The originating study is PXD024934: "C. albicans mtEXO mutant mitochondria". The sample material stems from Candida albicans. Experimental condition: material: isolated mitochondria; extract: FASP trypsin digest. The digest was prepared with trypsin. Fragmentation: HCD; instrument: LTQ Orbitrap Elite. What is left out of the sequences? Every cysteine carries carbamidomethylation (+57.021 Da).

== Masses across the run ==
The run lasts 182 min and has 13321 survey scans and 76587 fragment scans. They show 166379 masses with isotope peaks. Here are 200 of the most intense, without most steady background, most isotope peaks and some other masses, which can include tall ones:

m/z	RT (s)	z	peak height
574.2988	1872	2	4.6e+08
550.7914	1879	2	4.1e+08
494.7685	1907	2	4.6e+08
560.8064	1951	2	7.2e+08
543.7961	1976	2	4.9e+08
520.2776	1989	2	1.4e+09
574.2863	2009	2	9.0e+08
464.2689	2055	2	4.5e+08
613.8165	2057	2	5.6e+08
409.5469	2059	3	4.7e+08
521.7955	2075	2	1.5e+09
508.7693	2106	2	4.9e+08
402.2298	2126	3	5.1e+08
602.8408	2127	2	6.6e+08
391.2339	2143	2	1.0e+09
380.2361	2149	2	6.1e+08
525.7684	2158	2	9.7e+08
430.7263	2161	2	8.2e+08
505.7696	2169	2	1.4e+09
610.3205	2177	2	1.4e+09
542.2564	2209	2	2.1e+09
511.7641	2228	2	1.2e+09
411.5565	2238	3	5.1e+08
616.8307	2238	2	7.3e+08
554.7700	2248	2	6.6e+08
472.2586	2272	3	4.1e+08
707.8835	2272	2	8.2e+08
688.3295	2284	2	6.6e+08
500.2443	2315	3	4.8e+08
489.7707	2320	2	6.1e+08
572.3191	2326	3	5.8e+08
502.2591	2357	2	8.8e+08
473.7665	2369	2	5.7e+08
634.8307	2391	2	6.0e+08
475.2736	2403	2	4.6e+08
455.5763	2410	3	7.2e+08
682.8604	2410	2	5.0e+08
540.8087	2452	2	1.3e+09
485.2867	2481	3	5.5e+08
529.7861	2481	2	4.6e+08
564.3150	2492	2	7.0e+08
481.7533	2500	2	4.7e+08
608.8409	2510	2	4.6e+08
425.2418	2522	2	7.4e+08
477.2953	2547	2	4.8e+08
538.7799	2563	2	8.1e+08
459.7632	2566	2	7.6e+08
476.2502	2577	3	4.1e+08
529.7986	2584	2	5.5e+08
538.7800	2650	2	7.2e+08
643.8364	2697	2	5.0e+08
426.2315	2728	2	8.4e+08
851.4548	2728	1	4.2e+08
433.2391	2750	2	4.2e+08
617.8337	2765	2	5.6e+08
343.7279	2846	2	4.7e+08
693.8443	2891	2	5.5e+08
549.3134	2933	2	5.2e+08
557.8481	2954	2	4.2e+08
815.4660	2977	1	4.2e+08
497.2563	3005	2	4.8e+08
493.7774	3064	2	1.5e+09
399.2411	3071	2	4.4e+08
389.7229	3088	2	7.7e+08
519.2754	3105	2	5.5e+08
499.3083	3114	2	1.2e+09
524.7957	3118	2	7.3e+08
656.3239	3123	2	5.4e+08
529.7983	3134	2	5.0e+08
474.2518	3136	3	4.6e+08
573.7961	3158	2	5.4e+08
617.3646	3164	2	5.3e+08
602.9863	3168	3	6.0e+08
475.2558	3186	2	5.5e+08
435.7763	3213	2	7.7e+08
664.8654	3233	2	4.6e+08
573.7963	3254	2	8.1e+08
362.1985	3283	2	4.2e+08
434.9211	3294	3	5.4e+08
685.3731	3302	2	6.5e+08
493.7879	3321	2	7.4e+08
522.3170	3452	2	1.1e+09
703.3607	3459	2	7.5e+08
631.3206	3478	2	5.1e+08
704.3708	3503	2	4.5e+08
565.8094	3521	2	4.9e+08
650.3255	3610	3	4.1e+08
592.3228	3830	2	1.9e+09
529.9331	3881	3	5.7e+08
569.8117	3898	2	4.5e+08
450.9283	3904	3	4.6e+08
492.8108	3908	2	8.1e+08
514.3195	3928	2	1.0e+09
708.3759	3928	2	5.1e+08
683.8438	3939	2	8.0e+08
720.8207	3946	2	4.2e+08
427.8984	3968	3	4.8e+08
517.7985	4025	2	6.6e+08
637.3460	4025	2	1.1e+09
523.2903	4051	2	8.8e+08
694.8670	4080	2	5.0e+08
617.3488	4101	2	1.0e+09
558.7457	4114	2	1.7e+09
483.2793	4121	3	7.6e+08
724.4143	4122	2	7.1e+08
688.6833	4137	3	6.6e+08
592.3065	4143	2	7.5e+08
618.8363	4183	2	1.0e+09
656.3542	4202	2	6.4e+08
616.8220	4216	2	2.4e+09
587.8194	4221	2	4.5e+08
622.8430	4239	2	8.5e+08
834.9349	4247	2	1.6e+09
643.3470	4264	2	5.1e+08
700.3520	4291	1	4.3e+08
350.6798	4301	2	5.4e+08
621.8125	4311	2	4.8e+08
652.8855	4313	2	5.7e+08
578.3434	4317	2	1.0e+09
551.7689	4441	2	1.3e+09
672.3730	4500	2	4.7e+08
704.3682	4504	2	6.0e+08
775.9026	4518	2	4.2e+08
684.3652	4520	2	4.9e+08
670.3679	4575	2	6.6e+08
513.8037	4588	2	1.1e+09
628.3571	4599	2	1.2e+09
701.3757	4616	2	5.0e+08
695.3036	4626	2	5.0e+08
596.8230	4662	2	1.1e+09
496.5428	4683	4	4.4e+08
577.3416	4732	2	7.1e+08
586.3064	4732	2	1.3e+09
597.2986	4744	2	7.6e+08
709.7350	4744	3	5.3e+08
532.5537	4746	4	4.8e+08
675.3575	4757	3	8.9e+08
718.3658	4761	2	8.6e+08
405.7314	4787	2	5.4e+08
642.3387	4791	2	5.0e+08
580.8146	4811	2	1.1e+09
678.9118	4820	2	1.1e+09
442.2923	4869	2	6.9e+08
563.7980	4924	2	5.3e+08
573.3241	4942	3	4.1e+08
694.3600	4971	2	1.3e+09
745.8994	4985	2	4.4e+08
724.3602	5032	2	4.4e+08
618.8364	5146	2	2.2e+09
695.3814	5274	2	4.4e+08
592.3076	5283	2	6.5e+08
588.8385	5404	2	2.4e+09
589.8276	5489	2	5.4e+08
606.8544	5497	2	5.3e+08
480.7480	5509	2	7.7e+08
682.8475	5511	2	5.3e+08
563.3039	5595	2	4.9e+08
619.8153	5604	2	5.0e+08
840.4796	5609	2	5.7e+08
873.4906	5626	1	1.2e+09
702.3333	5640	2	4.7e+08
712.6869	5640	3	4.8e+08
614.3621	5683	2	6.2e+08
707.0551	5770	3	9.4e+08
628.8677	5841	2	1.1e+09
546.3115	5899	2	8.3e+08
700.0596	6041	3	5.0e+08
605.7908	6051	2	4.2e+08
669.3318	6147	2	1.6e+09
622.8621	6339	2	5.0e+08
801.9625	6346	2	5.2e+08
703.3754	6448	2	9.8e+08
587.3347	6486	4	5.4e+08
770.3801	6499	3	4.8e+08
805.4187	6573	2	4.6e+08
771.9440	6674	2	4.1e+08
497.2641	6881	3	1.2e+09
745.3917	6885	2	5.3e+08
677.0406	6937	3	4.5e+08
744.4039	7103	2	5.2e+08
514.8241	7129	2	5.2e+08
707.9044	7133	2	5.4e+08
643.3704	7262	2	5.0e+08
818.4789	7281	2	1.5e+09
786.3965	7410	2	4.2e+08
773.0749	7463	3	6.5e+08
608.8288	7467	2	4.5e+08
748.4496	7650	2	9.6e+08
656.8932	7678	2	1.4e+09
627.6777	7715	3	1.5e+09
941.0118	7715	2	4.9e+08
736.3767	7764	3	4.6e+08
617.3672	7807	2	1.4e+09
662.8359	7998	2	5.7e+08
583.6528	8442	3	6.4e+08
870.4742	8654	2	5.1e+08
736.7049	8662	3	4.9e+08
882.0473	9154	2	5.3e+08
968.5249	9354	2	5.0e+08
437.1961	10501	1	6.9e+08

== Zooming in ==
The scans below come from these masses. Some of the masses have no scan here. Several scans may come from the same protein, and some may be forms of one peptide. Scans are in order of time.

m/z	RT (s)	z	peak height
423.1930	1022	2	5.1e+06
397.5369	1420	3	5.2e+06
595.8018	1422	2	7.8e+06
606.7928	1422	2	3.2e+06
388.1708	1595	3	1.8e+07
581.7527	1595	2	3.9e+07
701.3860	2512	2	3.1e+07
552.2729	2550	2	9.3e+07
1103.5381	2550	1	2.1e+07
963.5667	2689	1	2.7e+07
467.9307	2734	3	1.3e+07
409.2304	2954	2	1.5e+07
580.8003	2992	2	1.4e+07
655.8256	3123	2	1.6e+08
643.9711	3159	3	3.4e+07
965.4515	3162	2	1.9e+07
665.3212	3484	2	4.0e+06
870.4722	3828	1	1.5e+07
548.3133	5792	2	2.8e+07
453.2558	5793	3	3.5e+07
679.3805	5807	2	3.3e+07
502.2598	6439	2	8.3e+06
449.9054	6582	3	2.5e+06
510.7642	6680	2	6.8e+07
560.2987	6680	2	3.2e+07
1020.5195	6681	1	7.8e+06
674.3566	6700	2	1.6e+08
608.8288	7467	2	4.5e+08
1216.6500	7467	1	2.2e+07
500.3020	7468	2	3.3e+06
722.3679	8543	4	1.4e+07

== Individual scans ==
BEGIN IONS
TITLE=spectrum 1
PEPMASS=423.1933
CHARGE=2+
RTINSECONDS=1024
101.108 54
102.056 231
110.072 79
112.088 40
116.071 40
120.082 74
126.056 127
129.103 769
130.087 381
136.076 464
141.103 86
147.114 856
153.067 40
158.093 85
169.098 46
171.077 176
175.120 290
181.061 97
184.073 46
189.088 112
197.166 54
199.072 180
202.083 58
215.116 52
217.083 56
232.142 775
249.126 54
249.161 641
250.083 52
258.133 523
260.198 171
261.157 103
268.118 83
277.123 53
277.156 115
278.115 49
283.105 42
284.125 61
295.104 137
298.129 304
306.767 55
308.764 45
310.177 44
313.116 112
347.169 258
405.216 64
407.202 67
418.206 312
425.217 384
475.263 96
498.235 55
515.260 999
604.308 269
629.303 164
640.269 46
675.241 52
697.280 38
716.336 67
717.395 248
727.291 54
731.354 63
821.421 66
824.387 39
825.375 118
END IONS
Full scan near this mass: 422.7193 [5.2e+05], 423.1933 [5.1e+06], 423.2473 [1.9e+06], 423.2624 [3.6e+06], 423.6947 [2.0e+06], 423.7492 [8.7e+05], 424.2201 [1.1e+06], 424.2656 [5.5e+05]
Peptide: ESNPADGR, probability 0.99
From: Succinate dehydrogenase [ubiquinone] iron-sulfur subunit, mitochondrial (SDH2, Q59QN7)
Assignments: y5+ at 515.260, y2+ at 232.142, y5++ at 258.133, y4+ at 418.206, y1+ at 175.120, y3+ at 347.169, a1+ at 102.056, b2-H2O+ at 199.072, y6+ at 629.303, a2+ at 189.088, b3-H2O+ at 313.116, y1-NH3+ at 158.093, y7+ at 716.336, internal-PAD at 284.125, b2+ at 217.083, y5-NH3+ at 498.235, y5-H2O++ at 249.126, y2-NH3+ at 215.116, immonium R-NH3 at 112.088

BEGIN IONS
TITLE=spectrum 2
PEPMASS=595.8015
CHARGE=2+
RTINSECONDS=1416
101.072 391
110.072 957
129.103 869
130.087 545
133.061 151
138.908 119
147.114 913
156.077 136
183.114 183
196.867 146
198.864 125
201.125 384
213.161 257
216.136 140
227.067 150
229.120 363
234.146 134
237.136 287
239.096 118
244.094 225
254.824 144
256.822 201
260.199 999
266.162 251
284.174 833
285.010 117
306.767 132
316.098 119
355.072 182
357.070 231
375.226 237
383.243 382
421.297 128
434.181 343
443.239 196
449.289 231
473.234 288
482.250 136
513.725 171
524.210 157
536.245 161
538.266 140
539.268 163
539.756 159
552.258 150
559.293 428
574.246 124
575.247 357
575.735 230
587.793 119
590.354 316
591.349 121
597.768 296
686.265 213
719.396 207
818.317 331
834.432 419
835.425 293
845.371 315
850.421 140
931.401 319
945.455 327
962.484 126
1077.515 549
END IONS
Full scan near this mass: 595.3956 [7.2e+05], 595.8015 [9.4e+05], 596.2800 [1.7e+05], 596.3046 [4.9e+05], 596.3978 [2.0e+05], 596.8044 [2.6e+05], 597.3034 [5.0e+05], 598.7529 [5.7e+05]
Peptide: IDQDESKDLK, probability 0.99
From: Succinate dehydrogenase [ubiquinone] iron-sulfur subunit, mitochondrial (SDH2, Q59QN7)
Assignments: y2+ at 260.199, y1+ at 147.114, y1-H2O+ at 129.103, y9+ at 1077.515, y1-NH3+ at 130.087, y7+ at 834.432, immonium Q at 101.072, a2+ at 201.125, b2+ at 229.120, y8-NH3+ at 945.455, b8+ at 931.401, y5+ at 590.354, y8-NH3++ at 473.234, y3+ at 375.226, y6+ at 719.396, y8+ at 962.484

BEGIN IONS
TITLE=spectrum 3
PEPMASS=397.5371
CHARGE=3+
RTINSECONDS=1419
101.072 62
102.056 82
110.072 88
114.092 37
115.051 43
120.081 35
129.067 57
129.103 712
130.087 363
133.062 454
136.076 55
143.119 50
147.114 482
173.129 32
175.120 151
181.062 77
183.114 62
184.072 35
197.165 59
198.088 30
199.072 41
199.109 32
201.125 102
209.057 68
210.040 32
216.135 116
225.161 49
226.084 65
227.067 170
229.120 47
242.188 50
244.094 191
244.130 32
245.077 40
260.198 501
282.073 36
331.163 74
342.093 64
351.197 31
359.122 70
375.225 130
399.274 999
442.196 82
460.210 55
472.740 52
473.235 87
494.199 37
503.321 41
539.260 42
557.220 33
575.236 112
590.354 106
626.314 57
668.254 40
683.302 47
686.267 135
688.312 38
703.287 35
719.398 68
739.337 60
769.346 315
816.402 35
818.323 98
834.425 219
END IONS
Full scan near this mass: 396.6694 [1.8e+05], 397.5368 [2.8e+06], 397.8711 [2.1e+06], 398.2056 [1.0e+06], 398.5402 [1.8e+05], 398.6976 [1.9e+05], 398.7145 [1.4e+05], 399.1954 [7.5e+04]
Same neutral mass as scan 2, in a different charge state and at about the same time. Recurring here: that scan's b2+, y1+, y2+, y3+, y5+, y6+ and y7+.
Peptide: IDQDESKDLK, probability 0.99
From: Succinate dehydrogenase [ubiquinone] iron-sulfur subunit, mitochondrial (SDH2, Q59QN7)
Assignments: y1-H2O+ at 129.103, y2+ at 260.198, y1+ at 147.114, y1-NH3+ at 130.087, y7+ at 834.425, y3+ at 375.225, y5+ at 590.354, a2+ at 201.125, y8-NH3++ at 473.235, immonium E at 102.056, internal-SKD at 331.163, internal-DQD at 359.122, y6+ at 719.398, immonium Q at 101.072, internal-DESK at 460.210, y8-H2O++ at 472.740, y2-H2O+ at 242.188, b2+ at 229.120, y9++ at 539.260, y4+ at 503.321, y6-H2O++ at 351.197

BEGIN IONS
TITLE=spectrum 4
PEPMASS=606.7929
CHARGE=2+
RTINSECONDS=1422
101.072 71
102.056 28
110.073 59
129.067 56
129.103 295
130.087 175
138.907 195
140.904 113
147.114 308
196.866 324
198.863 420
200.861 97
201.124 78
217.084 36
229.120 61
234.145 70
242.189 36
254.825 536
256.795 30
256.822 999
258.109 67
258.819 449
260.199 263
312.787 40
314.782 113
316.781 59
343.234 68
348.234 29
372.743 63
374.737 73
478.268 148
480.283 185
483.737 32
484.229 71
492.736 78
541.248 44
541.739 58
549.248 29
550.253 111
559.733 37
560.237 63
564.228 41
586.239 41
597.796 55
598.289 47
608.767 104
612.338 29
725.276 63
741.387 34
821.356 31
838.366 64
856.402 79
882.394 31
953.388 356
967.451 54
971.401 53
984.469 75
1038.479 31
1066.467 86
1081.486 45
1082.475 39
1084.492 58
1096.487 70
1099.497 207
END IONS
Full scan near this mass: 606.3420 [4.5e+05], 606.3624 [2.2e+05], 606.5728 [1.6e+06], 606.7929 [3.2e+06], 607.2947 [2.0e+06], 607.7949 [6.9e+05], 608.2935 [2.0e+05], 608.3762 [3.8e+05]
Compared with scan 3, this peptide measures about 21.98 Da heavier. Recurring here: scan 3's b2+, y1+ and y2+. Shifted by that mass, divided by the ion's charge: that scan's y6+ to 741.387, y7+ to 856.402, y9++ to 550.253.
Peptide: IDQDESKDLK and a sodium ion in place of a proton (+21.982 Da), position not fixed by the fragments, probability 0.90
From: Succinate dehydrogenase [ubiquinone] iron-sulfur subunit, mitochondrial (SDH2, Q59QN7)
Assignments: b8+ at 953.388, y1+ at 147.114, y1-H2O+ at 129.103, y2+ at 260.199, y9+ at 1099.497, y1-NH3+ at 130.087, y9++ at 550.253, b9+ at 1066.467, y7+ at 856.402, y8++ at 492.736, a2+ at 201.124, y8+ at 984.469, immonium Q at 101.072, y8-NH3++ at 484.229, b7+ at 838.366, b2+ at 229.120, y9-NH3++ at 541.739, p-H2O++ at 597.796, y8-NH3+ at 967.451, p-NH3++ at 598.289, y9-H2O+ at 1081.486, y9-H2O++ at 541.248, y9-NH3+ at 1082.475, y2-H2O+ at 242.189, y6+ at 741.387, y8-H2O++ at 483.737, a9+ at 1038.479

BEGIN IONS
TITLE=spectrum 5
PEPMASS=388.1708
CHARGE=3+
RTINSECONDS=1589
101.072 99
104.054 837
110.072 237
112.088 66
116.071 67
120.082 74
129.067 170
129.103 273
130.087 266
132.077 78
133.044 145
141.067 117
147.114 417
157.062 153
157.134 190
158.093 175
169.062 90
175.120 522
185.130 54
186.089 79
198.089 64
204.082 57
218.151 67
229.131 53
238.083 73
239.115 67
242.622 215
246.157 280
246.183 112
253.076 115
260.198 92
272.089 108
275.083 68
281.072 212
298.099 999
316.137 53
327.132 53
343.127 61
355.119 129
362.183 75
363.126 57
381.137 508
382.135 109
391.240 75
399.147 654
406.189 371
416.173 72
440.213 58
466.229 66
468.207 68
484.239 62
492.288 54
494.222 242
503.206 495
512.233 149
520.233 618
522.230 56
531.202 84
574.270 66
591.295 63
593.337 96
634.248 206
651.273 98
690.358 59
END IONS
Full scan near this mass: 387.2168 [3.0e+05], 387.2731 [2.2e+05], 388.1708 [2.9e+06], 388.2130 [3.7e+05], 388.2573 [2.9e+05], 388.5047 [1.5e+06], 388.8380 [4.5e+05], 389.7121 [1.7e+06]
Peptide: CHTIMNCAR, probability 0.99
From: Succinate dehydrogenase [ubiquinone] iron-sulfur subunit, mitochondrial (SDH2, Q59QN7)
Assignments: b2+ at 298.099, immonium M at 104.054, b3+ at 399.147, y4+ at 520.233, y1+ at 175.120, b3-H2O+ at 381.137, y4-NH3+ at 503.206, y3+ at 406.189, y2+ at 246.157, b4-H2O+ at 494.222, immonium H at 110.072, y5-NH3+ at 634.248, y1-NH3+ at 158.093, b4+ at 512.233, a1+ at 133.044, y5+ at 651.273, internal-NC at 275.083, internal-HT at 239.115, immonium R-NH3 at 112.088, a4+ at 484.239, y2-NH3+ at 229.131

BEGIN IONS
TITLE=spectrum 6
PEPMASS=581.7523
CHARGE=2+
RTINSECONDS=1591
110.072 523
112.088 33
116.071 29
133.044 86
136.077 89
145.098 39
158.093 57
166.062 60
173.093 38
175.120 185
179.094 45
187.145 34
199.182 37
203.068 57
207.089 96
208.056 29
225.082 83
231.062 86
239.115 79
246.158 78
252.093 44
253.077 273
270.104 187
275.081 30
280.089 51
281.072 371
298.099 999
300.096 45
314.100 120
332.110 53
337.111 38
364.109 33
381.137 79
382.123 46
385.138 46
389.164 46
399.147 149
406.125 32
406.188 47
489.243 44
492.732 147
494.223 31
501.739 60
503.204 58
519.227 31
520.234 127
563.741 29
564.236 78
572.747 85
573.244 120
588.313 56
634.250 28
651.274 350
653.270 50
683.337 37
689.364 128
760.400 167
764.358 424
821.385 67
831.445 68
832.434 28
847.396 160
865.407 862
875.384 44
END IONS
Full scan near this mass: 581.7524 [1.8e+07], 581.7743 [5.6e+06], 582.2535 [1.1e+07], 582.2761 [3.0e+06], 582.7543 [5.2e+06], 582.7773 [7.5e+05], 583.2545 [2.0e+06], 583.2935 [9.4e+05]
The same neutral mass as scan 5, in a different charge state and at about the same time. The peaks in common include that scan's b2+, b3+, y1+, y2+, y3+, y4+ and y5+.
Peptide: CHTIMNCAR, probability 0.99
From: Succinate dehydrogenase [ubiquinone] iron-sulfur subunit, mitochondrial (SDH2, Q59QN7)
Assignments: b2+ at 298.099, y7+ at 865.407, immonium H at 110.072, y6+ at 764.358, y5+ at 651.274, a2+ at 270.104, y1+ at 175.120, y7-H2O+ at 847.396, b3+ at 399.147, y8-H2O++ at 492.732, y4+ at 520.234, p-NH3++ at 573.244, a1+ at 133.044, p-H2O++ at 572.747, b3-H2O+ at 381.137, internal-HT at 239.115, y2+ at 246.158, y8++ at 501.739, y4-NH3+ at 503.204, y1-NH3+ at 158.093, b2-H2O+ at 280.089, y3+ at 406.188, y3-NH3+ at 389.164, immonium R-NH3 at 112.088, internal-MNC at 406.125, b4-H2O+ at 494.223, internal-NC at 275.081, y5-NH3+ at 634.250
Probably co-isolated: DDTAATVNEAR, charge 2, m/z 581.77; its peaks: b2+ at 231.062, b3+ at 332.110, y4+ at 489.243, y5+ at 588.313, y6+ at 689.364, y7+ at 760.400

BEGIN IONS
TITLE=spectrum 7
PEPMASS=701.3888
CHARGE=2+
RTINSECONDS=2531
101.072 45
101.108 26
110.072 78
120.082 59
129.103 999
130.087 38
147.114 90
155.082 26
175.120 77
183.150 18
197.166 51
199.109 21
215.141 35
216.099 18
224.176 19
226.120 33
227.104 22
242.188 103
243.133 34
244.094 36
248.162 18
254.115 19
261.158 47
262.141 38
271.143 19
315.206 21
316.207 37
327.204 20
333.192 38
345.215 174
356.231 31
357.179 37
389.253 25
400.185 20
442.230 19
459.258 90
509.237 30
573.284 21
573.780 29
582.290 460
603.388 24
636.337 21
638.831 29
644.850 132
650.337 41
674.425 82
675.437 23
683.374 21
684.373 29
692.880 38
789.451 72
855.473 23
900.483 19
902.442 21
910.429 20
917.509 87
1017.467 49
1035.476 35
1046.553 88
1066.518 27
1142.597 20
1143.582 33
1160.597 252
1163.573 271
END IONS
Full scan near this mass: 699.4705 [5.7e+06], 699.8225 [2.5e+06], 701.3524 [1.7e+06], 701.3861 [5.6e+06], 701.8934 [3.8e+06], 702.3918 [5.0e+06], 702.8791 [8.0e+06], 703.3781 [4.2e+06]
Peptide: IKNEQDATLTLR, probability 0.99
From: Succinate dehydrogenase [ubiquinone] iron-sulfur subunit, mitochondrial (SDH2, Q59QN7)
Assignments: y10+ at 1160.597, y11++ at 644.850, b2+ at 242.188, y8++ at 459.258, y9+ at 1046.553, y8+ at 917.509, y6+ at 674.425, y1+ at 175.120, y7+ at 789.451, immonium Q at 101.072, p-NH3++ at 692.880, b3+ at 356.231, immonium K at 101.108, y3+ at 389.253, y5+ at 603.388, y11-NH3++ at 636.337, b2-H2O+ at 224.176, y8-NH3+ at 900.483

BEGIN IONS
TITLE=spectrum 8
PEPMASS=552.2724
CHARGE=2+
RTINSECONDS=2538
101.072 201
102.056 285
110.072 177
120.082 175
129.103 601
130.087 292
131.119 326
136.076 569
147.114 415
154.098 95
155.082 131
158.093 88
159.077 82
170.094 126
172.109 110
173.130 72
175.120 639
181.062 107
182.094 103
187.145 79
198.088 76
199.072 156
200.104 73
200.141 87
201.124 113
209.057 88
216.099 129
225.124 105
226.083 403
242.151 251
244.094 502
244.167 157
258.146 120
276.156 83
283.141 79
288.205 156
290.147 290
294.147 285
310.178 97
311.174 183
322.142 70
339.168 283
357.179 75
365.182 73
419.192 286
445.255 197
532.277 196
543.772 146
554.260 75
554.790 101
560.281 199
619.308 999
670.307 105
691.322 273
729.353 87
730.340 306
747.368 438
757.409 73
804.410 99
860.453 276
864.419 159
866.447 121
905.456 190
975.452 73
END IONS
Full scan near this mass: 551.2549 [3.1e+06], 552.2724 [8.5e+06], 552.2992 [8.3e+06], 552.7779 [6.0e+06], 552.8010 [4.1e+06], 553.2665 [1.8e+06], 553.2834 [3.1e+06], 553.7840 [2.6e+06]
Peptide: ENLQSIEDR, probability 0.99
From: Succinate dehydrogenase [ubiquinone] iron-sulfur subunit, mitochondrial (SDH2, Q59QN7)
Assignments: y5+ at 619.308, y1+ at 175.120, b2+ at 244.094, y6+ at 747.368, b2-H2O+ at 226.083, y6-NH3+ at 730.340, y2+ at 290.147, y3+ at 419.192, a1+ at 102.056, b3-H2O+ at 339.168, y7+ at 860.453, internal-LQ at 242.151, immonium Q at 101.072, y4+ at 532.277, a2+ at 216.099, internal-SI at 201.124, y1-NH3+ at 158.093, y6-H2O+ at 729.353, b5-H2O+ at 554.260, b3+ at 357.179, y6-H2O++ at 365.182, internal-SI-CO at 173.130
Probably co-isolated: QATLMDAAQR, charge 2, m/z 552.78; its peaks: b2+ at 200.104, y4+ at 445.255, y5+ at 560.281, y6+ at 691.322, y7+ at 804.410, y8+ at 905.456

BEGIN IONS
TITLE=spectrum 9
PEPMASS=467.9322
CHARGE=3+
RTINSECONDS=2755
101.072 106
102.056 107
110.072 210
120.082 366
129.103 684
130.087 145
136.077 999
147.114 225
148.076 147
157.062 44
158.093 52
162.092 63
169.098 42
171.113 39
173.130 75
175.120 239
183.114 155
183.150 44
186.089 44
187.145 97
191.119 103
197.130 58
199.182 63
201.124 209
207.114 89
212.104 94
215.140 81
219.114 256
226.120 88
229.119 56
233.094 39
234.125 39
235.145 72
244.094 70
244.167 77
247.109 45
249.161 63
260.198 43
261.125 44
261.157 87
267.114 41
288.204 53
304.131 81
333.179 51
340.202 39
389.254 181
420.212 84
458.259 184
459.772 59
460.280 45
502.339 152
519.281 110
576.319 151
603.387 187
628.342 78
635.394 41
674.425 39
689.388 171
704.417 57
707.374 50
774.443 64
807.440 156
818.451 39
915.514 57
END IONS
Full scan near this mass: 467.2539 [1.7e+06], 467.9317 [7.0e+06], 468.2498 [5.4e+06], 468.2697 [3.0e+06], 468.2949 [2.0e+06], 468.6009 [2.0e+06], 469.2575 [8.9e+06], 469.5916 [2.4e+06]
The same neutral mass as scan 7, at another charge, but 4 min later. Shared peaks include scan 7's y1+, y3+, y5+ and y6+.
Peptide: IKNEQDATLTLR, probability 0.90
From: Succinate dehydrogenase [ubiquinone] iron-sulfur subunit, mitochondrial (SDH2, Q59QN7)
Assignments: y1+ at 175.120, y5+ at 603.387, y3+ at 389.254, y4+ at 502.339, immonium E at 102.056, immonium Q at 101.072, y2+ at 288.204, y1-NH3+ at 158.093, y6+ at 674.425

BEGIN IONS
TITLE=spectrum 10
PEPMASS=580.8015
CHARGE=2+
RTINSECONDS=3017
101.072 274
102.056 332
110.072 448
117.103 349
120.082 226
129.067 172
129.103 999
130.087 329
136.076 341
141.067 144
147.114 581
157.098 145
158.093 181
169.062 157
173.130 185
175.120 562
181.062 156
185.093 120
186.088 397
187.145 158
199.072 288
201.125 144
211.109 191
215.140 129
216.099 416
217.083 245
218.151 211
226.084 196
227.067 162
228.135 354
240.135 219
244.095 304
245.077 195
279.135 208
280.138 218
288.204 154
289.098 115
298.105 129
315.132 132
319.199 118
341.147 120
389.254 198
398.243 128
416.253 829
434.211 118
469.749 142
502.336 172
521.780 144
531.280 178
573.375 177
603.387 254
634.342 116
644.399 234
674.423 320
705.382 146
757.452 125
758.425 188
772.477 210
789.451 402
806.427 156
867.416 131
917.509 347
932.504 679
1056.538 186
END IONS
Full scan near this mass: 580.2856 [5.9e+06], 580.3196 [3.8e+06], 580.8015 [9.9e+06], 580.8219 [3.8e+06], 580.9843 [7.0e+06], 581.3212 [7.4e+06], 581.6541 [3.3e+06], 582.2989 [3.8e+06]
Compared with scan 7, this peptide measures about 241.17 Da lighter. The peaks in common include that scan's y1+, y3+, y5+, y6+, y7+ and y8+.
Peptide: NEQDATLTLR, probability 0.99
From: Succinate dehydrogenase [ubiquinone] iron-sulfur subunit, mitochondrial (SDH2, Q59QN7)
Assignments: y1+ at 175.120, a2+ at 216.099, y7+ at 789.451, y8+ at 917.509, immonium E at 102.056, y6+ at 674.423, b2+ at 244.095, immonium Q at 101.072, y5+ at 603.387, y3+ at 389.254, b2-H2O+ at 226.084, y1-NH3+ at 158.093, y4+ at 502.336, b2-NH3+ at 227.067, y2+ at 288.204, internal-QDA at 315.132
Probably co-isolated: EKYVHGGNVLIDPTAK, charge 3, m/z 580.98; its peaks: y1+ at 147.114, y2+ at 218.151, y3+ at 319.199, y4+ at 416.253, y5+ at 531.280, y7+ at 757.452

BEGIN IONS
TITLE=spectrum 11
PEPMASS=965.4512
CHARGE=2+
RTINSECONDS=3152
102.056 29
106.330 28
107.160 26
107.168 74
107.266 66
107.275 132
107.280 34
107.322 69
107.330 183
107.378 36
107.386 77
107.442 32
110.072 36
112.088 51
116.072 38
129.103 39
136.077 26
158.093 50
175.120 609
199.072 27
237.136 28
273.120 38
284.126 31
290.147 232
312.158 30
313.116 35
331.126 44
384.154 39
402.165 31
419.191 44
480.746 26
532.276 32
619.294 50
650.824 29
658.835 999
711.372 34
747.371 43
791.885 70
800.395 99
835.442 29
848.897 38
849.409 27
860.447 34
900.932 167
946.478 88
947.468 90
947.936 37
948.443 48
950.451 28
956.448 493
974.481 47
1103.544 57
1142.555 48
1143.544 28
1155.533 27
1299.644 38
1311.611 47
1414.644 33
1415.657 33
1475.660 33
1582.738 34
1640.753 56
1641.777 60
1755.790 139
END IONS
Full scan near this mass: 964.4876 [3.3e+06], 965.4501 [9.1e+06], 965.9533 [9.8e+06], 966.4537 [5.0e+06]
Relative to scan 8, the neutral mass is about 826.36 Da heavier. Shared peaks include scan 8's y1+, y2+, y3+, y4+, y6+ and y7+.
Peptide: ESNPADGRENLQSIEDR, probability 0.99
From: Succinate dehydrogenase [ubiquinone] iron-sulfur subunit, mitochondrial (SDH2, Q59QN7)
Assignments: y11++ at 658.835, y1+ at 175.120, p-H2O++ at 956.448, y2+ at 290.147, y16++ at 900.932, b16+ at 1755.790, y14++ at 800.395, y14-NH3++ at 791.885, y9+ at 1103.544, b15+ at 1640.753, immonium R-NH3 at 112.088, y1-NH3+ at 158.093, b12+ at 1311.611, y3+ at 419.191, b3+ at 331.126, y6+ at 747.371, y15-NH3++ at 848.897, y2-NH3+ at 273.120, y11-NH3+ at 1299.644, b3-H2O+ at 313.116, y7+ at 860.447, y4+ at 532.276, y3-NH3+ at 402.165, internal-PAD at 284.126, a1+ at 102.056, b2-H2O+ at 199.072

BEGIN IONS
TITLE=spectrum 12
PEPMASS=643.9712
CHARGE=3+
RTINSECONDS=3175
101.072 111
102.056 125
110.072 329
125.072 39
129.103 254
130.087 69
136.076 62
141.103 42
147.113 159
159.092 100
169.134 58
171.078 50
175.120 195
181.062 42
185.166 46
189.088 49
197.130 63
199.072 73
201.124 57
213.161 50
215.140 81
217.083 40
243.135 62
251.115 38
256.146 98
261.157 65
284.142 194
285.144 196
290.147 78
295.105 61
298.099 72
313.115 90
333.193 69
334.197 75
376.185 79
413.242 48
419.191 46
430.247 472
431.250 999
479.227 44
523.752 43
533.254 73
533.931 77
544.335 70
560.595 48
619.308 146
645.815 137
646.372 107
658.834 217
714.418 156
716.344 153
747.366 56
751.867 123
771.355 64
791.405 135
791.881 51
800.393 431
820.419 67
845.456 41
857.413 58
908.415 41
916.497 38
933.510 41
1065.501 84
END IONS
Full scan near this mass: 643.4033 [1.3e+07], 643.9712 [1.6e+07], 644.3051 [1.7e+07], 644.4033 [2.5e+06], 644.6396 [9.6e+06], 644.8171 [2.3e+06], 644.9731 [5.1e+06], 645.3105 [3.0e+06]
The same neutral mass as scan 11, at another charge and at about the same time. Recurring here: that scan's y1+, y2+, y3+, y6+, y11++ and y14++.
Peptide: ESNPADGRENLQSIEDR, probability 0.99
From: Succinate dehydrogenase [ubiquinone] iron-sulfur subunit, mitochondrial (SDH2, Q59QN7)
Assignments: y14++ at 800.393, y11++ at 658.834, y1+ at 175.120, y12++ at 716.344, y5+ at 619.308, a1+ at 102.056, y13++ at 751.867, immonium Q at 101.072, b3-H2O+ at 313.115, y2+ at 290.147, y14+++ at 533.931, b2-H2O+ at 199.072, y15++ at 857.413, y6+ at 747.366, y14-NH3++ at 791.881, a2+ at 189.088, y3+ at 419.191, b2+ at 217.083

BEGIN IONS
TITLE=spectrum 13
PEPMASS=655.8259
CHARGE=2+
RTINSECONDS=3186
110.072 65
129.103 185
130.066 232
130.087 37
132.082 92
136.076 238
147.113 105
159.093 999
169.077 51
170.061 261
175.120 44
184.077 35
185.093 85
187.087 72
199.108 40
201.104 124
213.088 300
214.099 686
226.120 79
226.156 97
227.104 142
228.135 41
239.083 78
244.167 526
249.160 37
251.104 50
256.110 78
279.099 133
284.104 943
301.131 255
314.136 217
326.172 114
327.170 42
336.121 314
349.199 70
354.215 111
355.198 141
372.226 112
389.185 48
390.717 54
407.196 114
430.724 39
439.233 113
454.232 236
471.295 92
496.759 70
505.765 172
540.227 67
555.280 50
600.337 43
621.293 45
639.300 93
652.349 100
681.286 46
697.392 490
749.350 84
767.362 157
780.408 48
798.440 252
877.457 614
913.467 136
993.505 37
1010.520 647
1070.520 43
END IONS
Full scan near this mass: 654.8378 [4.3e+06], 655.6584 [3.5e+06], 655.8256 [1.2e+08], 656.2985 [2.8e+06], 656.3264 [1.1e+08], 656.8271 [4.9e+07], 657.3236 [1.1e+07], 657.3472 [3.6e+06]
Peptide: WNPDTPEVQPK, probability 0.99
From: Succinate dehydrogenase [ubiquinone] iron-sulfur subunit, mitochondrial (SDH2, Q59QN7)
Assignments: immonium W at 159.093, b2-NH3+ at 284.104, y9+ at 1010.520, y2+ at 244.167, y6+ at 697.392, internal-PD at 213.088, b2+ at 301.131, y7+ at 798.440, internal-PEVQ at 454.232, internal-PDT at 314.136, y1-H2O+ at 129.103, y9++ at 505.765, internal-PE at 227.104, y3-NH3+ at 355.198, y8+ at 913.467, internal-PEV at 326.172, y3+ at 372.226, y3-H2O+ at 354.215, y1+ at 147.113, y2-H2O+ at 226.156, internal-PDTPEV at 639.300, y4+ at 471.295, internal-PD-CO at 185.093, internal-QP at 226.120, y6++ at 349.199, y9-H2O++ at 496.759, y7-H2O++ at 390.717, y5+ at 600.337, internal-VQ at 228.135, internal-TP at 199.108, y1-NH3+ at 130.087
Probably co-isolated: YDGVPQTAAAYR, charge 2, m/z 656.32; its peaks: y1+ at 175.120, b2+ at 279.099, b3+ at 336.121, y6+ at 652.349, y7+ at 780.408, y8+ at 877.457

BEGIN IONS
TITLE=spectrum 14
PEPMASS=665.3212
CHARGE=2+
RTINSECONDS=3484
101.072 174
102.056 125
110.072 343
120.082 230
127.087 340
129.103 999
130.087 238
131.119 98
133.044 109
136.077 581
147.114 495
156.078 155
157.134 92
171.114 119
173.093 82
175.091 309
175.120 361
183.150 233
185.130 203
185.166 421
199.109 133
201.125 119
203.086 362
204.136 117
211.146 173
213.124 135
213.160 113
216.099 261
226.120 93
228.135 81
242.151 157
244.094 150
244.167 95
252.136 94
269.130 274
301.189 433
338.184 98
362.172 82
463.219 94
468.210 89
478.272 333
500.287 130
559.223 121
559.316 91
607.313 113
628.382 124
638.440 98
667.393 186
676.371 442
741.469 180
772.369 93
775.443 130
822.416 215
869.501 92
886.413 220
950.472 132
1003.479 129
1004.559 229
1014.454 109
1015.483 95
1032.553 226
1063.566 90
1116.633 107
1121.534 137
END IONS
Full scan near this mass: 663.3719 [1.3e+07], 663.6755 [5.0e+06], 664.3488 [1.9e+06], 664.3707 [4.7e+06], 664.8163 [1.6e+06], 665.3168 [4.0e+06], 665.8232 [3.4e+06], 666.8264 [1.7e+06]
Peptide: AMLQNSM(+15.99)SLYR, probability 0.99
From: Succinate dehydrogenase [ubiquinone] iron-sulfur subunit, mitochondrial (SDH2, Q59QN7)
Assignments: immonium Y at 136.077, b2+ at 203.086, y1+ at 175.120, a2+ at 175.091, y7+ at 886.413, y7-CH4SO+ at 822.416, immonium Q at 101.072, y8-CH4SO+ at 950.472, y2+ at 338.184, y6+ at 772.369

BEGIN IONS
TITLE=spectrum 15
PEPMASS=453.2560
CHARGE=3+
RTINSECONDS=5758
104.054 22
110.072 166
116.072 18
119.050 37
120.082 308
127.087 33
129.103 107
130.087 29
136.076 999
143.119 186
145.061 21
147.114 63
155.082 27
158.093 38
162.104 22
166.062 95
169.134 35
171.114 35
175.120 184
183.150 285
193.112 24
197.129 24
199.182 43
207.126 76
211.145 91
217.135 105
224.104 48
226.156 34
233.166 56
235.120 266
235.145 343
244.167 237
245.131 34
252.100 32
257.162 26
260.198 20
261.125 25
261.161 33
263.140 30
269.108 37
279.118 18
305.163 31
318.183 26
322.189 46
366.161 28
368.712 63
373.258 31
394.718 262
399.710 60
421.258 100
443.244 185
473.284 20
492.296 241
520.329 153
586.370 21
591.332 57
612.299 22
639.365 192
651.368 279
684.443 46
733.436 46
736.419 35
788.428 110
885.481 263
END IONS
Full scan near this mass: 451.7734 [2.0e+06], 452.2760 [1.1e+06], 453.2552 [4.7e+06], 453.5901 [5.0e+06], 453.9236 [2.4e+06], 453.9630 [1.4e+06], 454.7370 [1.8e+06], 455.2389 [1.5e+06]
Peptide: VYPLPHMFVVR, probability 0.99
From: Succinate dehydrogenase [ubiquinone] iron-sulfur subunit, mitochondrial (SDH2, Q59QN7)
Assignments: immonium Y at 136.076, a2+ at 235.145, immonium F at 120.082, internal-PL-CO at 183.150, y5+ at 651.368, internal-PH at 235.120, y7+ at 885.481, y6++ at 394.718, y7++ at 443.244, y1+ at 175.120, immonium H at 110.072, y4+ at 520.329, y6+ at 788.428, internal-PL at 211.145, internal-PH-CO at 207.126, y1-NH3+ at 158.093, internal-HM at 269.108, b2-H2O+ at 245.131, y3+ at 373.258, b2+ at 263.140, internal-PHM at 366.161, y2-NH3+ at 257.162, internal-YP at 261.125, internal-PHMFV at 612.299, immonium M at 104.054, internal-MF at 279.118

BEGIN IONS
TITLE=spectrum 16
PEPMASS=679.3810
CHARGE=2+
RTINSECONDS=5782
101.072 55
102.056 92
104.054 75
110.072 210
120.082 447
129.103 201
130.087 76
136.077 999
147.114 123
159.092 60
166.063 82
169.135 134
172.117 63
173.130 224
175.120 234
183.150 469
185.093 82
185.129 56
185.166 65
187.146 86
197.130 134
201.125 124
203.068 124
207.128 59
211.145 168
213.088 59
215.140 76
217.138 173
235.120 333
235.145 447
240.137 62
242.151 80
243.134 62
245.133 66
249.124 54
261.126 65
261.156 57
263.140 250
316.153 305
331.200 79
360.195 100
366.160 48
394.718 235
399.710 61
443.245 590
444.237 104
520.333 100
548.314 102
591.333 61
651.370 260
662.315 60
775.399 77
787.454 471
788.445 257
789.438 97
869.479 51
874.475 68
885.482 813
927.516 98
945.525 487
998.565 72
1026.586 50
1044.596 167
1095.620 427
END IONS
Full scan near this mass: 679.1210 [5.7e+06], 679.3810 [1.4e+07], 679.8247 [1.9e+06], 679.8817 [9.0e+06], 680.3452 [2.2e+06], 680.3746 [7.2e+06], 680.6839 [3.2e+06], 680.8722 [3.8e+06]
Same neutral mass as scan 15, at another charge and at about the same time. Recurring here: that scan's b2+, y1+, y4+, y5+, y6++, y7+ and y7++.
Peptide: VYPLPHMFVVR, probability 0.99
From: Succinate dehydrogenase [ubiquinone] iron-sulfur subunit, mitochondrial (SDH2, Q59QN7)
Assignments: immonium Y at 136.077, y7+ at 885.482, y7++ at 443.245, internal-PL-CO at 183.150, a2+ at 235.145, immonium F at 120.082, y9+ at 1095.620, internal-PH at 235.120, y5+ at 651.370, b2+ at 263.140, y6++ at 394.718, y1+ at 175.120, immonium H at 110.072, internal-PL at 211.145, y9++ at 548.314, y4+ at 520.333, b3+ at 360.195, immonium M at 104.054, y8+ at 998.565, b2-H2O+ at 245.133, internal-YP at 261.126, internal-PHM at 366.160
Probably co-isolated: SDIVGTPVATMLR, charge 2, m/z 680.37; its peaks: b2+ at 203.068, b3+ at 316.153, y5+ at 591.333, y7+ at 787.454, y9+ at 945.525, y10+ at 1044.596

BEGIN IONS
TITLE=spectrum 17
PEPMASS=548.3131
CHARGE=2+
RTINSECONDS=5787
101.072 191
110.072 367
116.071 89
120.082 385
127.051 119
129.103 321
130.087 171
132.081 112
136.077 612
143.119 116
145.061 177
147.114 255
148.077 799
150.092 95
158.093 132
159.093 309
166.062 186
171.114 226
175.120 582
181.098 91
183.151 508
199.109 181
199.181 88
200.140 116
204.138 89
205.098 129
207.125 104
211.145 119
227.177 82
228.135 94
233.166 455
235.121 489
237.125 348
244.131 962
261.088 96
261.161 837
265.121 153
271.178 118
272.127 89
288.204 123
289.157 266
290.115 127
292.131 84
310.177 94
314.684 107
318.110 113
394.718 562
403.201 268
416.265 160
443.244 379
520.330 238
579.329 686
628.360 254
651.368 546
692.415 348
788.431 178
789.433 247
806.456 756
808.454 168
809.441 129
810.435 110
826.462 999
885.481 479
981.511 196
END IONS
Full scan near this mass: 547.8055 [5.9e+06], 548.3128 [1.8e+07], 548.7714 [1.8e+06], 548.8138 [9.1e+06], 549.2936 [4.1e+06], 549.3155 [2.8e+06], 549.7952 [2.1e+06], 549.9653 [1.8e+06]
Relative to scan 15, the neutral mass is about 262.13 Da lighter. The two peak together, so the shorter may have broken off the longer in the ion source. Shared peaks include that scan's y1+, y4+, y5+, y6+, y6++, y7+ and y7++.
Peptide: PLPHMFVVR, probability 0.99
From: Succinate dehydrogenase [ubiquinone] iron-sulfur subunit, mitochondrial (SDH2, Q59QN7)
Assignments: y1+ at 175.120, y6++ at 394.718, y5+ at 651.368, a2+ at 183.151, y7+ at 885.481, immonium F at 120.082, y7++ at 443.244, immonium H at 110.072, y4+ at 520.330, y6+ at 788.431, y1-NH3+ at 158.093, b2+ at 211.145

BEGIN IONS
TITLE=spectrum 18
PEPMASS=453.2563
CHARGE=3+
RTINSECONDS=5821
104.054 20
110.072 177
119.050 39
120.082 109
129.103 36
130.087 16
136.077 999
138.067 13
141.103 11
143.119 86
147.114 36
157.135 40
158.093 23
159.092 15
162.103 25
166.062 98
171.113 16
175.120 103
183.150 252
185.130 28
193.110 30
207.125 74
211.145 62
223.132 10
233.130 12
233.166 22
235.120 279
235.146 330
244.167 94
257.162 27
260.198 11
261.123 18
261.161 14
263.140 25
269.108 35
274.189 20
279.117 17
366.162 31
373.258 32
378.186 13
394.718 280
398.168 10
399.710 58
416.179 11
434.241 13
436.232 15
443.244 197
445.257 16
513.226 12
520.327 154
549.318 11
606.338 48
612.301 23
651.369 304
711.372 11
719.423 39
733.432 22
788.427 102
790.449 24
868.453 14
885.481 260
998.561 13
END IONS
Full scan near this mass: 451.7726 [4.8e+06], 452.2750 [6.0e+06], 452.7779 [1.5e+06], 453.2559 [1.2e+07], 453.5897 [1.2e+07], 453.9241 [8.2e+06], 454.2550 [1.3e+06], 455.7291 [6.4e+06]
The same neutral mass as scan 16, in a different charge state. Recurring here: that scan's b2+, y1+, y4+, y5+, y6++, y7+, y7++ and y8+.
Peptide: VYPLPHMFVVR, probability 0.99
From: Succinate dehydrogenase [ubiquinone] iron-sulfur subunit, mitochondrial (SDH2, Q59QN7)
Assignments: immonium Y at 136.077, a2+ at 235.146, y5+ at 651.369, y6++ at 394.718, internal-PH at 235.120, y7+ at 885.481, internal-PL-CO at 183.150, y7++ at 443.244, immonium H at 110.072, y4+ at 520.327, immonium F at 120.082, y1+ at 175.120, y6+ at 788.427, internal-PH-CO at 207.125, internal-PL at 211.145, internal-HM at 269.108, y3+ at 373.258, internal-PHM at 366.162, y2-NH3+ at 257.162, b2+ at 263.140, y1-NH3+ at 158.093, internal-PHMFV at 612.301, y2+ at 274.189, immonium M at 104.054, internal-YP at 261.123, internal-MF at 279.117, internal-PLPH at 445.257, y7-NH3+ at 868.453, internal-MFV at 378.186, y8+ at 998.561, internal-YP-CO at 233.130, internal-PHMFVV at 711.372, internal-HMF at 416.179

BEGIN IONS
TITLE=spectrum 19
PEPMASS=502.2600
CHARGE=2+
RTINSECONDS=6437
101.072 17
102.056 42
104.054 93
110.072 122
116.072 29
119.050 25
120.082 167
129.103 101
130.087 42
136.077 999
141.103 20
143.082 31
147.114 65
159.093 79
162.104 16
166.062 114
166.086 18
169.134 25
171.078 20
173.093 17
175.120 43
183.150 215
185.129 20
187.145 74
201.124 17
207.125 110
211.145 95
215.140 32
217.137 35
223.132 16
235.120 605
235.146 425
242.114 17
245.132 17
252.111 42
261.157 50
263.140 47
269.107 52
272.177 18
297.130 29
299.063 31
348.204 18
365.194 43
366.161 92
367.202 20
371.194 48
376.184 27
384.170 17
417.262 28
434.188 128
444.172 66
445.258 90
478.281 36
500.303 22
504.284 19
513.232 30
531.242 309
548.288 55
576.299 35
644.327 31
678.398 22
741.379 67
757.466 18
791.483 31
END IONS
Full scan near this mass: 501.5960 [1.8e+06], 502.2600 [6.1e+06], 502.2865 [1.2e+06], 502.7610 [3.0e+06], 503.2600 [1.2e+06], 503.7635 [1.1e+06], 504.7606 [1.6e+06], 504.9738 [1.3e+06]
Against scan 15, this peptide measures about 354.24 Da lighter. Recurring here: that scan's b2+. Shifted by that mass: scan 15's y4+ to 166.086 (y1+ here), y5+ to 297.130 (y2+ here), y6+ to 434.188 (y3+ here), y7+ to 531.242 (y4+ here).
Peptide: VYPLPHMF, probability 0.99
From: Succinate dehydrogenase [ubiquinone] iron-sulfur subunit, mitochondrial (SDH2, Q59QN7)
Assignments: immonium Y at 136.077, internal-PH at 235.120, a2+ at 235.146, y4+ at 531.242, internal-PL-CO at 183.150, immonium F at 120.082, y3+ at 434.188, immonium H at 110.072, internal-PH-CO at 207.125, internal-PL at 211.145, immonium M at 104.054, internal-PHM at 366.161, internal-PLPH at 445.258, y6+ at 741.379, internal-HM at 269.107, y6++ at 371.194, b2+ at 263.140, internal-PLPHM at 576.299, y5+ at 644.327, y4-H2O+ at 513.232, y2+ at 297.130, internal-LPH at 348.204, y1+ at 166.086, b2-H2O+ at 245.132

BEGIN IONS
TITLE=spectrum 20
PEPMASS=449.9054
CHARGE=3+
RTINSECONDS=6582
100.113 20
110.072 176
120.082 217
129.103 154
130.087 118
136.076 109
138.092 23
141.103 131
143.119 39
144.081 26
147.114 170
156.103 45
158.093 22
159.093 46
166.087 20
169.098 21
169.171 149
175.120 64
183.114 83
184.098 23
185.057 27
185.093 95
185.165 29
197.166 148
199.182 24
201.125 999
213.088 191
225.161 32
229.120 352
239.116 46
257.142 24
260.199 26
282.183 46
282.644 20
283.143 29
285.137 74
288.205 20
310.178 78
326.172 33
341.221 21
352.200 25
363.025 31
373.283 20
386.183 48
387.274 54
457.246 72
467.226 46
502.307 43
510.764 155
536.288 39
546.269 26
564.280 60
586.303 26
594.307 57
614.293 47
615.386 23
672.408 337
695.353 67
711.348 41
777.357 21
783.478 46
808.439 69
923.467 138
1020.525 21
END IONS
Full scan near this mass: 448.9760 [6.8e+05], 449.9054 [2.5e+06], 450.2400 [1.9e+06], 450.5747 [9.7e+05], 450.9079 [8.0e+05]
Peptide: DLVPDLTHFYK, probability 0.99
From: Succinate dehydrogenase [ubiquinone] iron-sulfur subunit, mitochondrial (SDH2, Q59QN7)
Assignments: a2+ at 201.125, b2+ at 229.120, immonium F at 120.082, internal-PD at 213.088, immonium H at 110.072, y1+ at 147.114, y8++ at 510.764, y1-H2O+ at 129.103, y7+ at 923.467, y1-NH3+ at 130.087, immonium Y at 136.076, internal-PD-CO at 185.093, y2+ at 310.178, internal-HF at 285.137, y3+ at 457.246, y6+ at 808.439, y5+ at 695.353, internal-PDLTH at 564.280, y4+ at 594.307, internal-THF at 386.183, internal-DLTH at 467.226, internal-TH at 239.116, internal-PDLTHF at 711.348, internal-PDL at 326.172, internal-LTH at 352.200, internal-HF-CO at 257.142, y8+ at 1020.525

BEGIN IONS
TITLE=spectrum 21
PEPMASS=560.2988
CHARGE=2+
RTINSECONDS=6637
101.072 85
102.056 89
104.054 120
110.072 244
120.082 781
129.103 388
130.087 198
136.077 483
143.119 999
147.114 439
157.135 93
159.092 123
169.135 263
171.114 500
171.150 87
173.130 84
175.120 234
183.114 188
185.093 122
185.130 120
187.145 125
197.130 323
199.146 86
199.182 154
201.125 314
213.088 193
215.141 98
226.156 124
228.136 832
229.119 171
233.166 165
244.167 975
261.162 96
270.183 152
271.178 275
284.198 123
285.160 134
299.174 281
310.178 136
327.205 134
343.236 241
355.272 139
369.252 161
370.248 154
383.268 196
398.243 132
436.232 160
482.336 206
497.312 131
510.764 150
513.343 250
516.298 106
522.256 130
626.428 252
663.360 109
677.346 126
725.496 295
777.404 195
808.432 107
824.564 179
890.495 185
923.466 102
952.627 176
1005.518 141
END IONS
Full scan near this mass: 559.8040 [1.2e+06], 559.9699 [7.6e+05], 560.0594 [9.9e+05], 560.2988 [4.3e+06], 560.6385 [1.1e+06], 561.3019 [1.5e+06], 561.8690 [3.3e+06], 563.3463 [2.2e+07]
Compared with scan 20, the neutral mass is about 228.11 Da lighter. Recurring here: that scan's y1+, y2+, y6+, y7+ and y8++.
Peptide: VPDLTHFYK, probability 0.80
From: Succinate dehydrogenase [ubiquinone] iron-sulfur subunit, mitochondrial (SDH2, Q59QN7), if the peptide is right
Assignments: immonium F at 120.082, immonium Y at 136.077, y1+ at 147.114, y1-H2O+ at 129.103, b2+ at 197.130, a2+ at 169.135, immonium H at 110.072, y1-NH3+ at 130.087, y8++ at 510.764, y2+ at 310.178, y5-H2O+ at 677.346, y6+ at 808.432, y7+ at 923.466

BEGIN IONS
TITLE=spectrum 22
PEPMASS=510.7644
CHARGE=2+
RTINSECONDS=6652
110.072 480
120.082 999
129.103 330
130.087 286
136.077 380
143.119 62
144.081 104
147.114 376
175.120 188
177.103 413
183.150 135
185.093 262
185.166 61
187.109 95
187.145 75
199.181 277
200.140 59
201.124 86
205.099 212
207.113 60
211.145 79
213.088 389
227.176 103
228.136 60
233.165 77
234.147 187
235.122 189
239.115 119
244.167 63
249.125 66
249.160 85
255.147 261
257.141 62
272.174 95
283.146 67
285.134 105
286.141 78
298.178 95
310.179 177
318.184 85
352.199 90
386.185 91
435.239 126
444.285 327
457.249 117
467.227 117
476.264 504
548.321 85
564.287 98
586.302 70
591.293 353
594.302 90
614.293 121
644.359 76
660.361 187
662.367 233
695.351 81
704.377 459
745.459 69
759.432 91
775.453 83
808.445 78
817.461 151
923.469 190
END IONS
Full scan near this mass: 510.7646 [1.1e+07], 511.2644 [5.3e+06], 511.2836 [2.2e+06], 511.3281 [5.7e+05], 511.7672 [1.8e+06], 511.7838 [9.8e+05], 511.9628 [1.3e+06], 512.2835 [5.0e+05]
Against scan 20, this peptide measures about 327.18 Da lighter. The peaks in common include scan 20's y1+, y2+, y3+, y4+, y5+, y6+ and y7+.
Peptide: PDLTHFYK, probability 0.99
From: Succinate dehydrogenase [ubiquinone] iron-sulfur subunit, mitochondrial (SDH2, Q59QN7)
Assignments: immonium F at 120.082, immonium H at 110.072, b2+ at 213.088, immonium Y at 136.077, y1+ at 147.114, y1-H2O+ at 129.103, y1-NH3+ at 130.087, a2+ at 185.093, y7+ at 923.469, y2+ at 310.179, internal-DLTH at 467.227, y3+ at 457.249, b5+ at 564.287, a3+ at 298.178, internal-THF at 386.185, y4+ at 594.302, internal-LTH at 352.199, y5+ at 695.351, y6+ at 808.445

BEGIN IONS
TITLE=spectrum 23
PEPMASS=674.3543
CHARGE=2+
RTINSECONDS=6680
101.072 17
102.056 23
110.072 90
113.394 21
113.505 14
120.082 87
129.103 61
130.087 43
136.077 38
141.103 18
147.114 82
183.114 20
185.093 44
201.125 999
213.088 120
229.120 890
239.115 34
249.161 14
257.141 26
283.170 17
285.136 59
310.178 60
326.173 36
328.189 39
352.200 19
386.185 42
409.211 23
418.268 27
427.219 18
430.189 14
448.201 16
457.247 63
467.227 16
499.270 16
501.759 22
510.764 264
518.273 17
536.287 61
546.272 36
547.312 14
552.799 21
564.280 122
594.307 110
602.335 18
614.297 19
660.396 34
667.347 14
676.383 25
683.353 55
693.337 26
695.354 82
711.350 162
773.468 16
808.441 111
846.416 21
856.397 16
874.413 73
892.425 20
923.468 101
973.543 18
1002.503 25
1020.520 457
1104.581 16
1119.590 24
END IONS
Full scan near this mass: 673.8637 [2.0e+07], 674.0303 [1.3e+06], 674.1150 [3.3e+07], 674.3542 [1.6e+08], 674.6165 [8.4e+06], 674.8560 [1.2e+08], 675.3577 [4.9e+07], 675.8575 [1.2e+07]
The same neutral mass as scan 20, in a different charge state, but 2 min later. The peaks in common include that scan's y2+, y3+, y4+, y5+, y6+, y7+, y8+ and y8++.
Peptide: DLVPDLTHFYK, probability 0.99
From: Succinate dehydrogenase [ubiquinone] iron-sulfur subunit, mitochondrial (SDH2, Q59QN7)
Assignments: a2+ at 201.125, b2+ at 229.120, y8+ at 1020.520, y8++ at 510.764, internal-PDLTHF at 711.350, internal-PDLTH at 564.280, internal-PD at 213.088, y6+ at 808.441, y4+ at 594.307, y7+ at 923.468, immonium H at 110.072, immonium F at 120.082, y1+ at 147.114, y5+ at 695.354, y3+ at 457.247, y1-H2O+ at 129.103, y2+ at 310.178, internal-HF at 285.136, internal-PD-CO at 185.093, y1-NH3+ at 130.087, internal-THF at 386.185, b3+ at 328.189, immonium Y at 136.077, internal-PDL at 326.173, internal-TH at 239.115, internal-HF-CO at 257.141, y8-H2O+ at 1002.503, y9+ at 1119.590, y8-H2O++ at 501.759, internal-LTH at 352.200, internal-PDLT at 427.219, internal-LTHF at 499.270, internal-HFY at 448.201, internal-DLTH at 467.227
Probably co-isolated: KPIHAEPPSFVEQSTAAEILETGIK, charge 4, m/z 673.86; its peaks: y4+ at 418.268, y5+ at 547.312, y6+ at 660.396, b6+ at 676.383

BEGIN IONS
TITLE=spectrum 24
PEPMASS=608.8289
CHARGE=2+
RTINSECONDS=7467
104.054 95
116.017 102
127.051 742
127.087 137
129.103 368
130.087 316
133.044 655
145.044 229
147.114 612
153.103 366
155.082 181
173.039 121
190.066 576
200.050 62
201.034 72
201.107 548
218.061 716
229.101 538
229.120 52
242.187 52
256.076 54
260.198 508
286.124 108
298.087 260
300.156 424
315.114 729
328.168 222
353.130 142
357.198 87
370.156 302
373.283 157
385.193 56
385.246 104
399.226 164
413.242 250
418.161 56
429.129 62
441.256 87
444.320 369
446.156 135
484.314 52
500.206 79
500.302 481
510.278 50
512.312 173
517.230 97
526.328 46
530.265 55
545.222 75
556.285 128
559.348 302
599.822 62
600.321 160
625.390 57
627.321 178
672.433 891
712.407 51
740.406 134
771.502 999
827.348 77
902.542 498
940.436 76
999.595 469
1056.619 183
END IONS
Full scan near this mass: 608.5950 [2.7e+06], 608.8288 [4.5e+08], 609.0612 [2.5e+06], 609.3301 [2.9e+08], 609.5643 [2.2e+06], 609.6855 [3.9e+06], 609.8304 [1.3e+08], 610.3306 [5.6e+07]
Peptide: CGPMVLDALLK, probability 0.99
From: Succinate dehydrogenase [ubiquinone] iron-sulfur subunit, mitochondrial (SDH2, Q59QN7)
Assignments: y7+ at 771.502, y6+ at 672.433, b3+ at 315.114, b2+ at 218.061, a1+ at 133.044, y1+ at 147.114, a2+ at 190.066, internal-PM-CO at 201.107, internal-PM at 229.101, y2+ at 260.198, y8+ at 902.542, y9++ at 500.302, y9+ at 999.595, internal-LDA at 300.156, y4+ at 444.320, y1-H2O+ at 129.103, y1-NH3+ at 130.087, y5+ at 559.348, internal-LDAL at 413.242, internal-PMV at 328.168, y10+ at 1056.619, internal-GP at 155.082, internal-PMVLDA at 627.321, internal-VLDA at 399.226, p-NH3++ at 600.321, y3+ at 373.283, internal-GP-CO at 127.087, b4+ at 446.156, internal-PMVLD at 556.285, internal-GPM at 286.124, a5+ at 517.230, immonium M at 104.054, internal-PMVL at 441.256, b5+ at 545.222, b2-H2O+ at 200.050, p-H2O++ at 599.822, a4+ at 418.161, internal-GPMV at 385.193, internal-LD at 229.120, y2-H2O+ at 242.187

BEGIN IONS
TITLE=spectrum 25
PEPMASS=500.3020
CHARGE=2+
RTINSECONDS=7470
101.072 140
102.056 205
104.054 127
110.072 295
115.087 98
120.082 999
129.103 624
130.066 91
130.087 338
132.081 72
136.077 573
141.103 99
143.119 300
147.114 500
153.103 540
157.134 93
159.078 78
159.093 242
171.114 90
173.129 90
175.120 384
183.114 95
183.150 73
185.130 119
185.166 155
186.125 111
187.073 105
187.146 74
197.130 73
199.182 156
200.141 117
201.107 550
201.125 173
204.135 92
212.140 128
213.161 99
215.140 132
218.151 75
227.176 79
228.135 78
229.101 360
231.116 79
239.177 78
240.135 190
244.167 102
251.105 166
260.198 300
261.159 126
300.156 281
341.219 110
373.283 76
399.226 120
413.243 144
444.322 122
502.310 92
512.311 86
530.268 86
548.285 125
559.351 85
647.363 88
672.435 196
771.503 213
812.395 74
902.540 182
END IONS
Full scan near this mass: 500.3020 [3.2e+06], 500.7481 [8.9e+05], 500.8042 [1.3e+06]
Relative to scan 24, the neutral mass is about 217.05 Da lighter. The two peak together, so the shorter may have broken off the longer in the ion source. Recurring here: that scan's y1+, y2+, y3+, y4+, y5+, y6+, y7+ and y8+. Shifted by that mass: scan 24's b4+ to 229.101 (b2+ here).
Peptide: PMVLDALLK, probability 0.99
From: Succinate dehydrogenase [ubiquinone] iron-sulfur subunit, mitochondrial (SDH2, Q59QN7)
Assignments: y1-H2O+ at 129.103, a2+ at 201.107, y1+ at 147.114, b2+ at 229.101, y1-NH3+ at 130.087, y2+ at 260.198, internal-LDA at 300.156, y7+ at 771.503, y6+ at 672.435, y8+ at 902.540, internal-LDAL at 413.243, immonium M at 104.054, y4+ at 444.322, internal-VLDA at 399.226, y5+ at 559.351, y3+ at 373.283

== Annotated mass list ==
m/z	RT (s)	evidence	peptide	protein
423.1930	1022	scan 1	ESNPADGR	SDH2
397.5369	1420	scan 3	IDQDESKDLK	SDH2
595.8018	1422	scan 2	IDQDESKDLK	SDH2
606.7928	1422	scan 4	IDQDESKDLK plus a sodium ion in place of a proton (+21.982 Da), site not determined	SDH2
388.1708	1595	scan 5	CHTIMNCAR	SDH2
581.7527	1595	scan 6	CHTIMNCAR	SDH2
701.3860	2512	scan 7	IKNEQDATLTLR	SDH2
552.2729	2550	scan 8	ENLQSIEDR	SDH2
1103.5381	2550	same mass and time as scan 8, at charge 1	ENLQSIEDR	SDH2
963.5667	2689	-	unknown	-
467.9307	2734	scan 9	IKNEQDATLTLR	SDH2
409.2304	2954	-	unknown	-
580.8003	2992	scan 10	NEQDATLTLR	SDH2
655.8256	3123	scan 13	WNPDTPEVQPK	SDH2
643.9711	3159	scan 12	ESNPADGRENLQSIEDR	SDH2
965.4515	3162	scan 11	ESNPADGRENLQSIEDR	SDH2
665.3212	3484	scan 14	AMLQNSM(+15.99)SLYR	SDH2
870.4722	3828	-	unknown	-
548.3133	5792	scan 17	PLPHMFVVR	SDH2
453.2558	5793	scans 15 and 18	VYPLPHMFVVR	SDH2
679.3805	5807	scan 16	VYPLPHMFVVR	SDH2
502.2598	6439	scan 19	VYPLPHMF	SDH2
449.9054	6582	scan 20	DLVPDLTHFYK	SDH2
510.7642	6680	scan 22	PDLTHFYK	SDH2
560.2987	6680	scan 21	VPDLTHFYK (uncertain)	SDH2, if the peptide is right
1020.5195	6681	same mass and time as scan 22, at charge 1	PDLTHFYK	SDH2
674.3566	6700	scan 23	DLVPDLTHFYK	SDH2
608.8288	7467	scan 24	CGPMVLDALLK	SDH2
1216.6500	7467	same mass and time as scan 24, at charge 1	CGPMVLDALLK	SDH2
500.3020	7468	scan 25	PMVLDALLK	SDH2
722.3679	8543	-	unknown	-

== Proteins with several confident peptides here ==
- Scans 1, 2, 3, 4, 5, 6, 7, 8, 9, 10, 11, 12, 13, 14, 15, 16, 17, 18, 19, 20, 22, 23, 24 and 25: 16 peptides of Succinate dehydrogenase [ubiquinone] iron-sulfur subunit, mitochondrial (SDH2, Q59QN7). These scans cover residues 38-48, 59-81, 108-139, 151-167 and 222-241 of its 263 residues. Scan 21 may belong here too.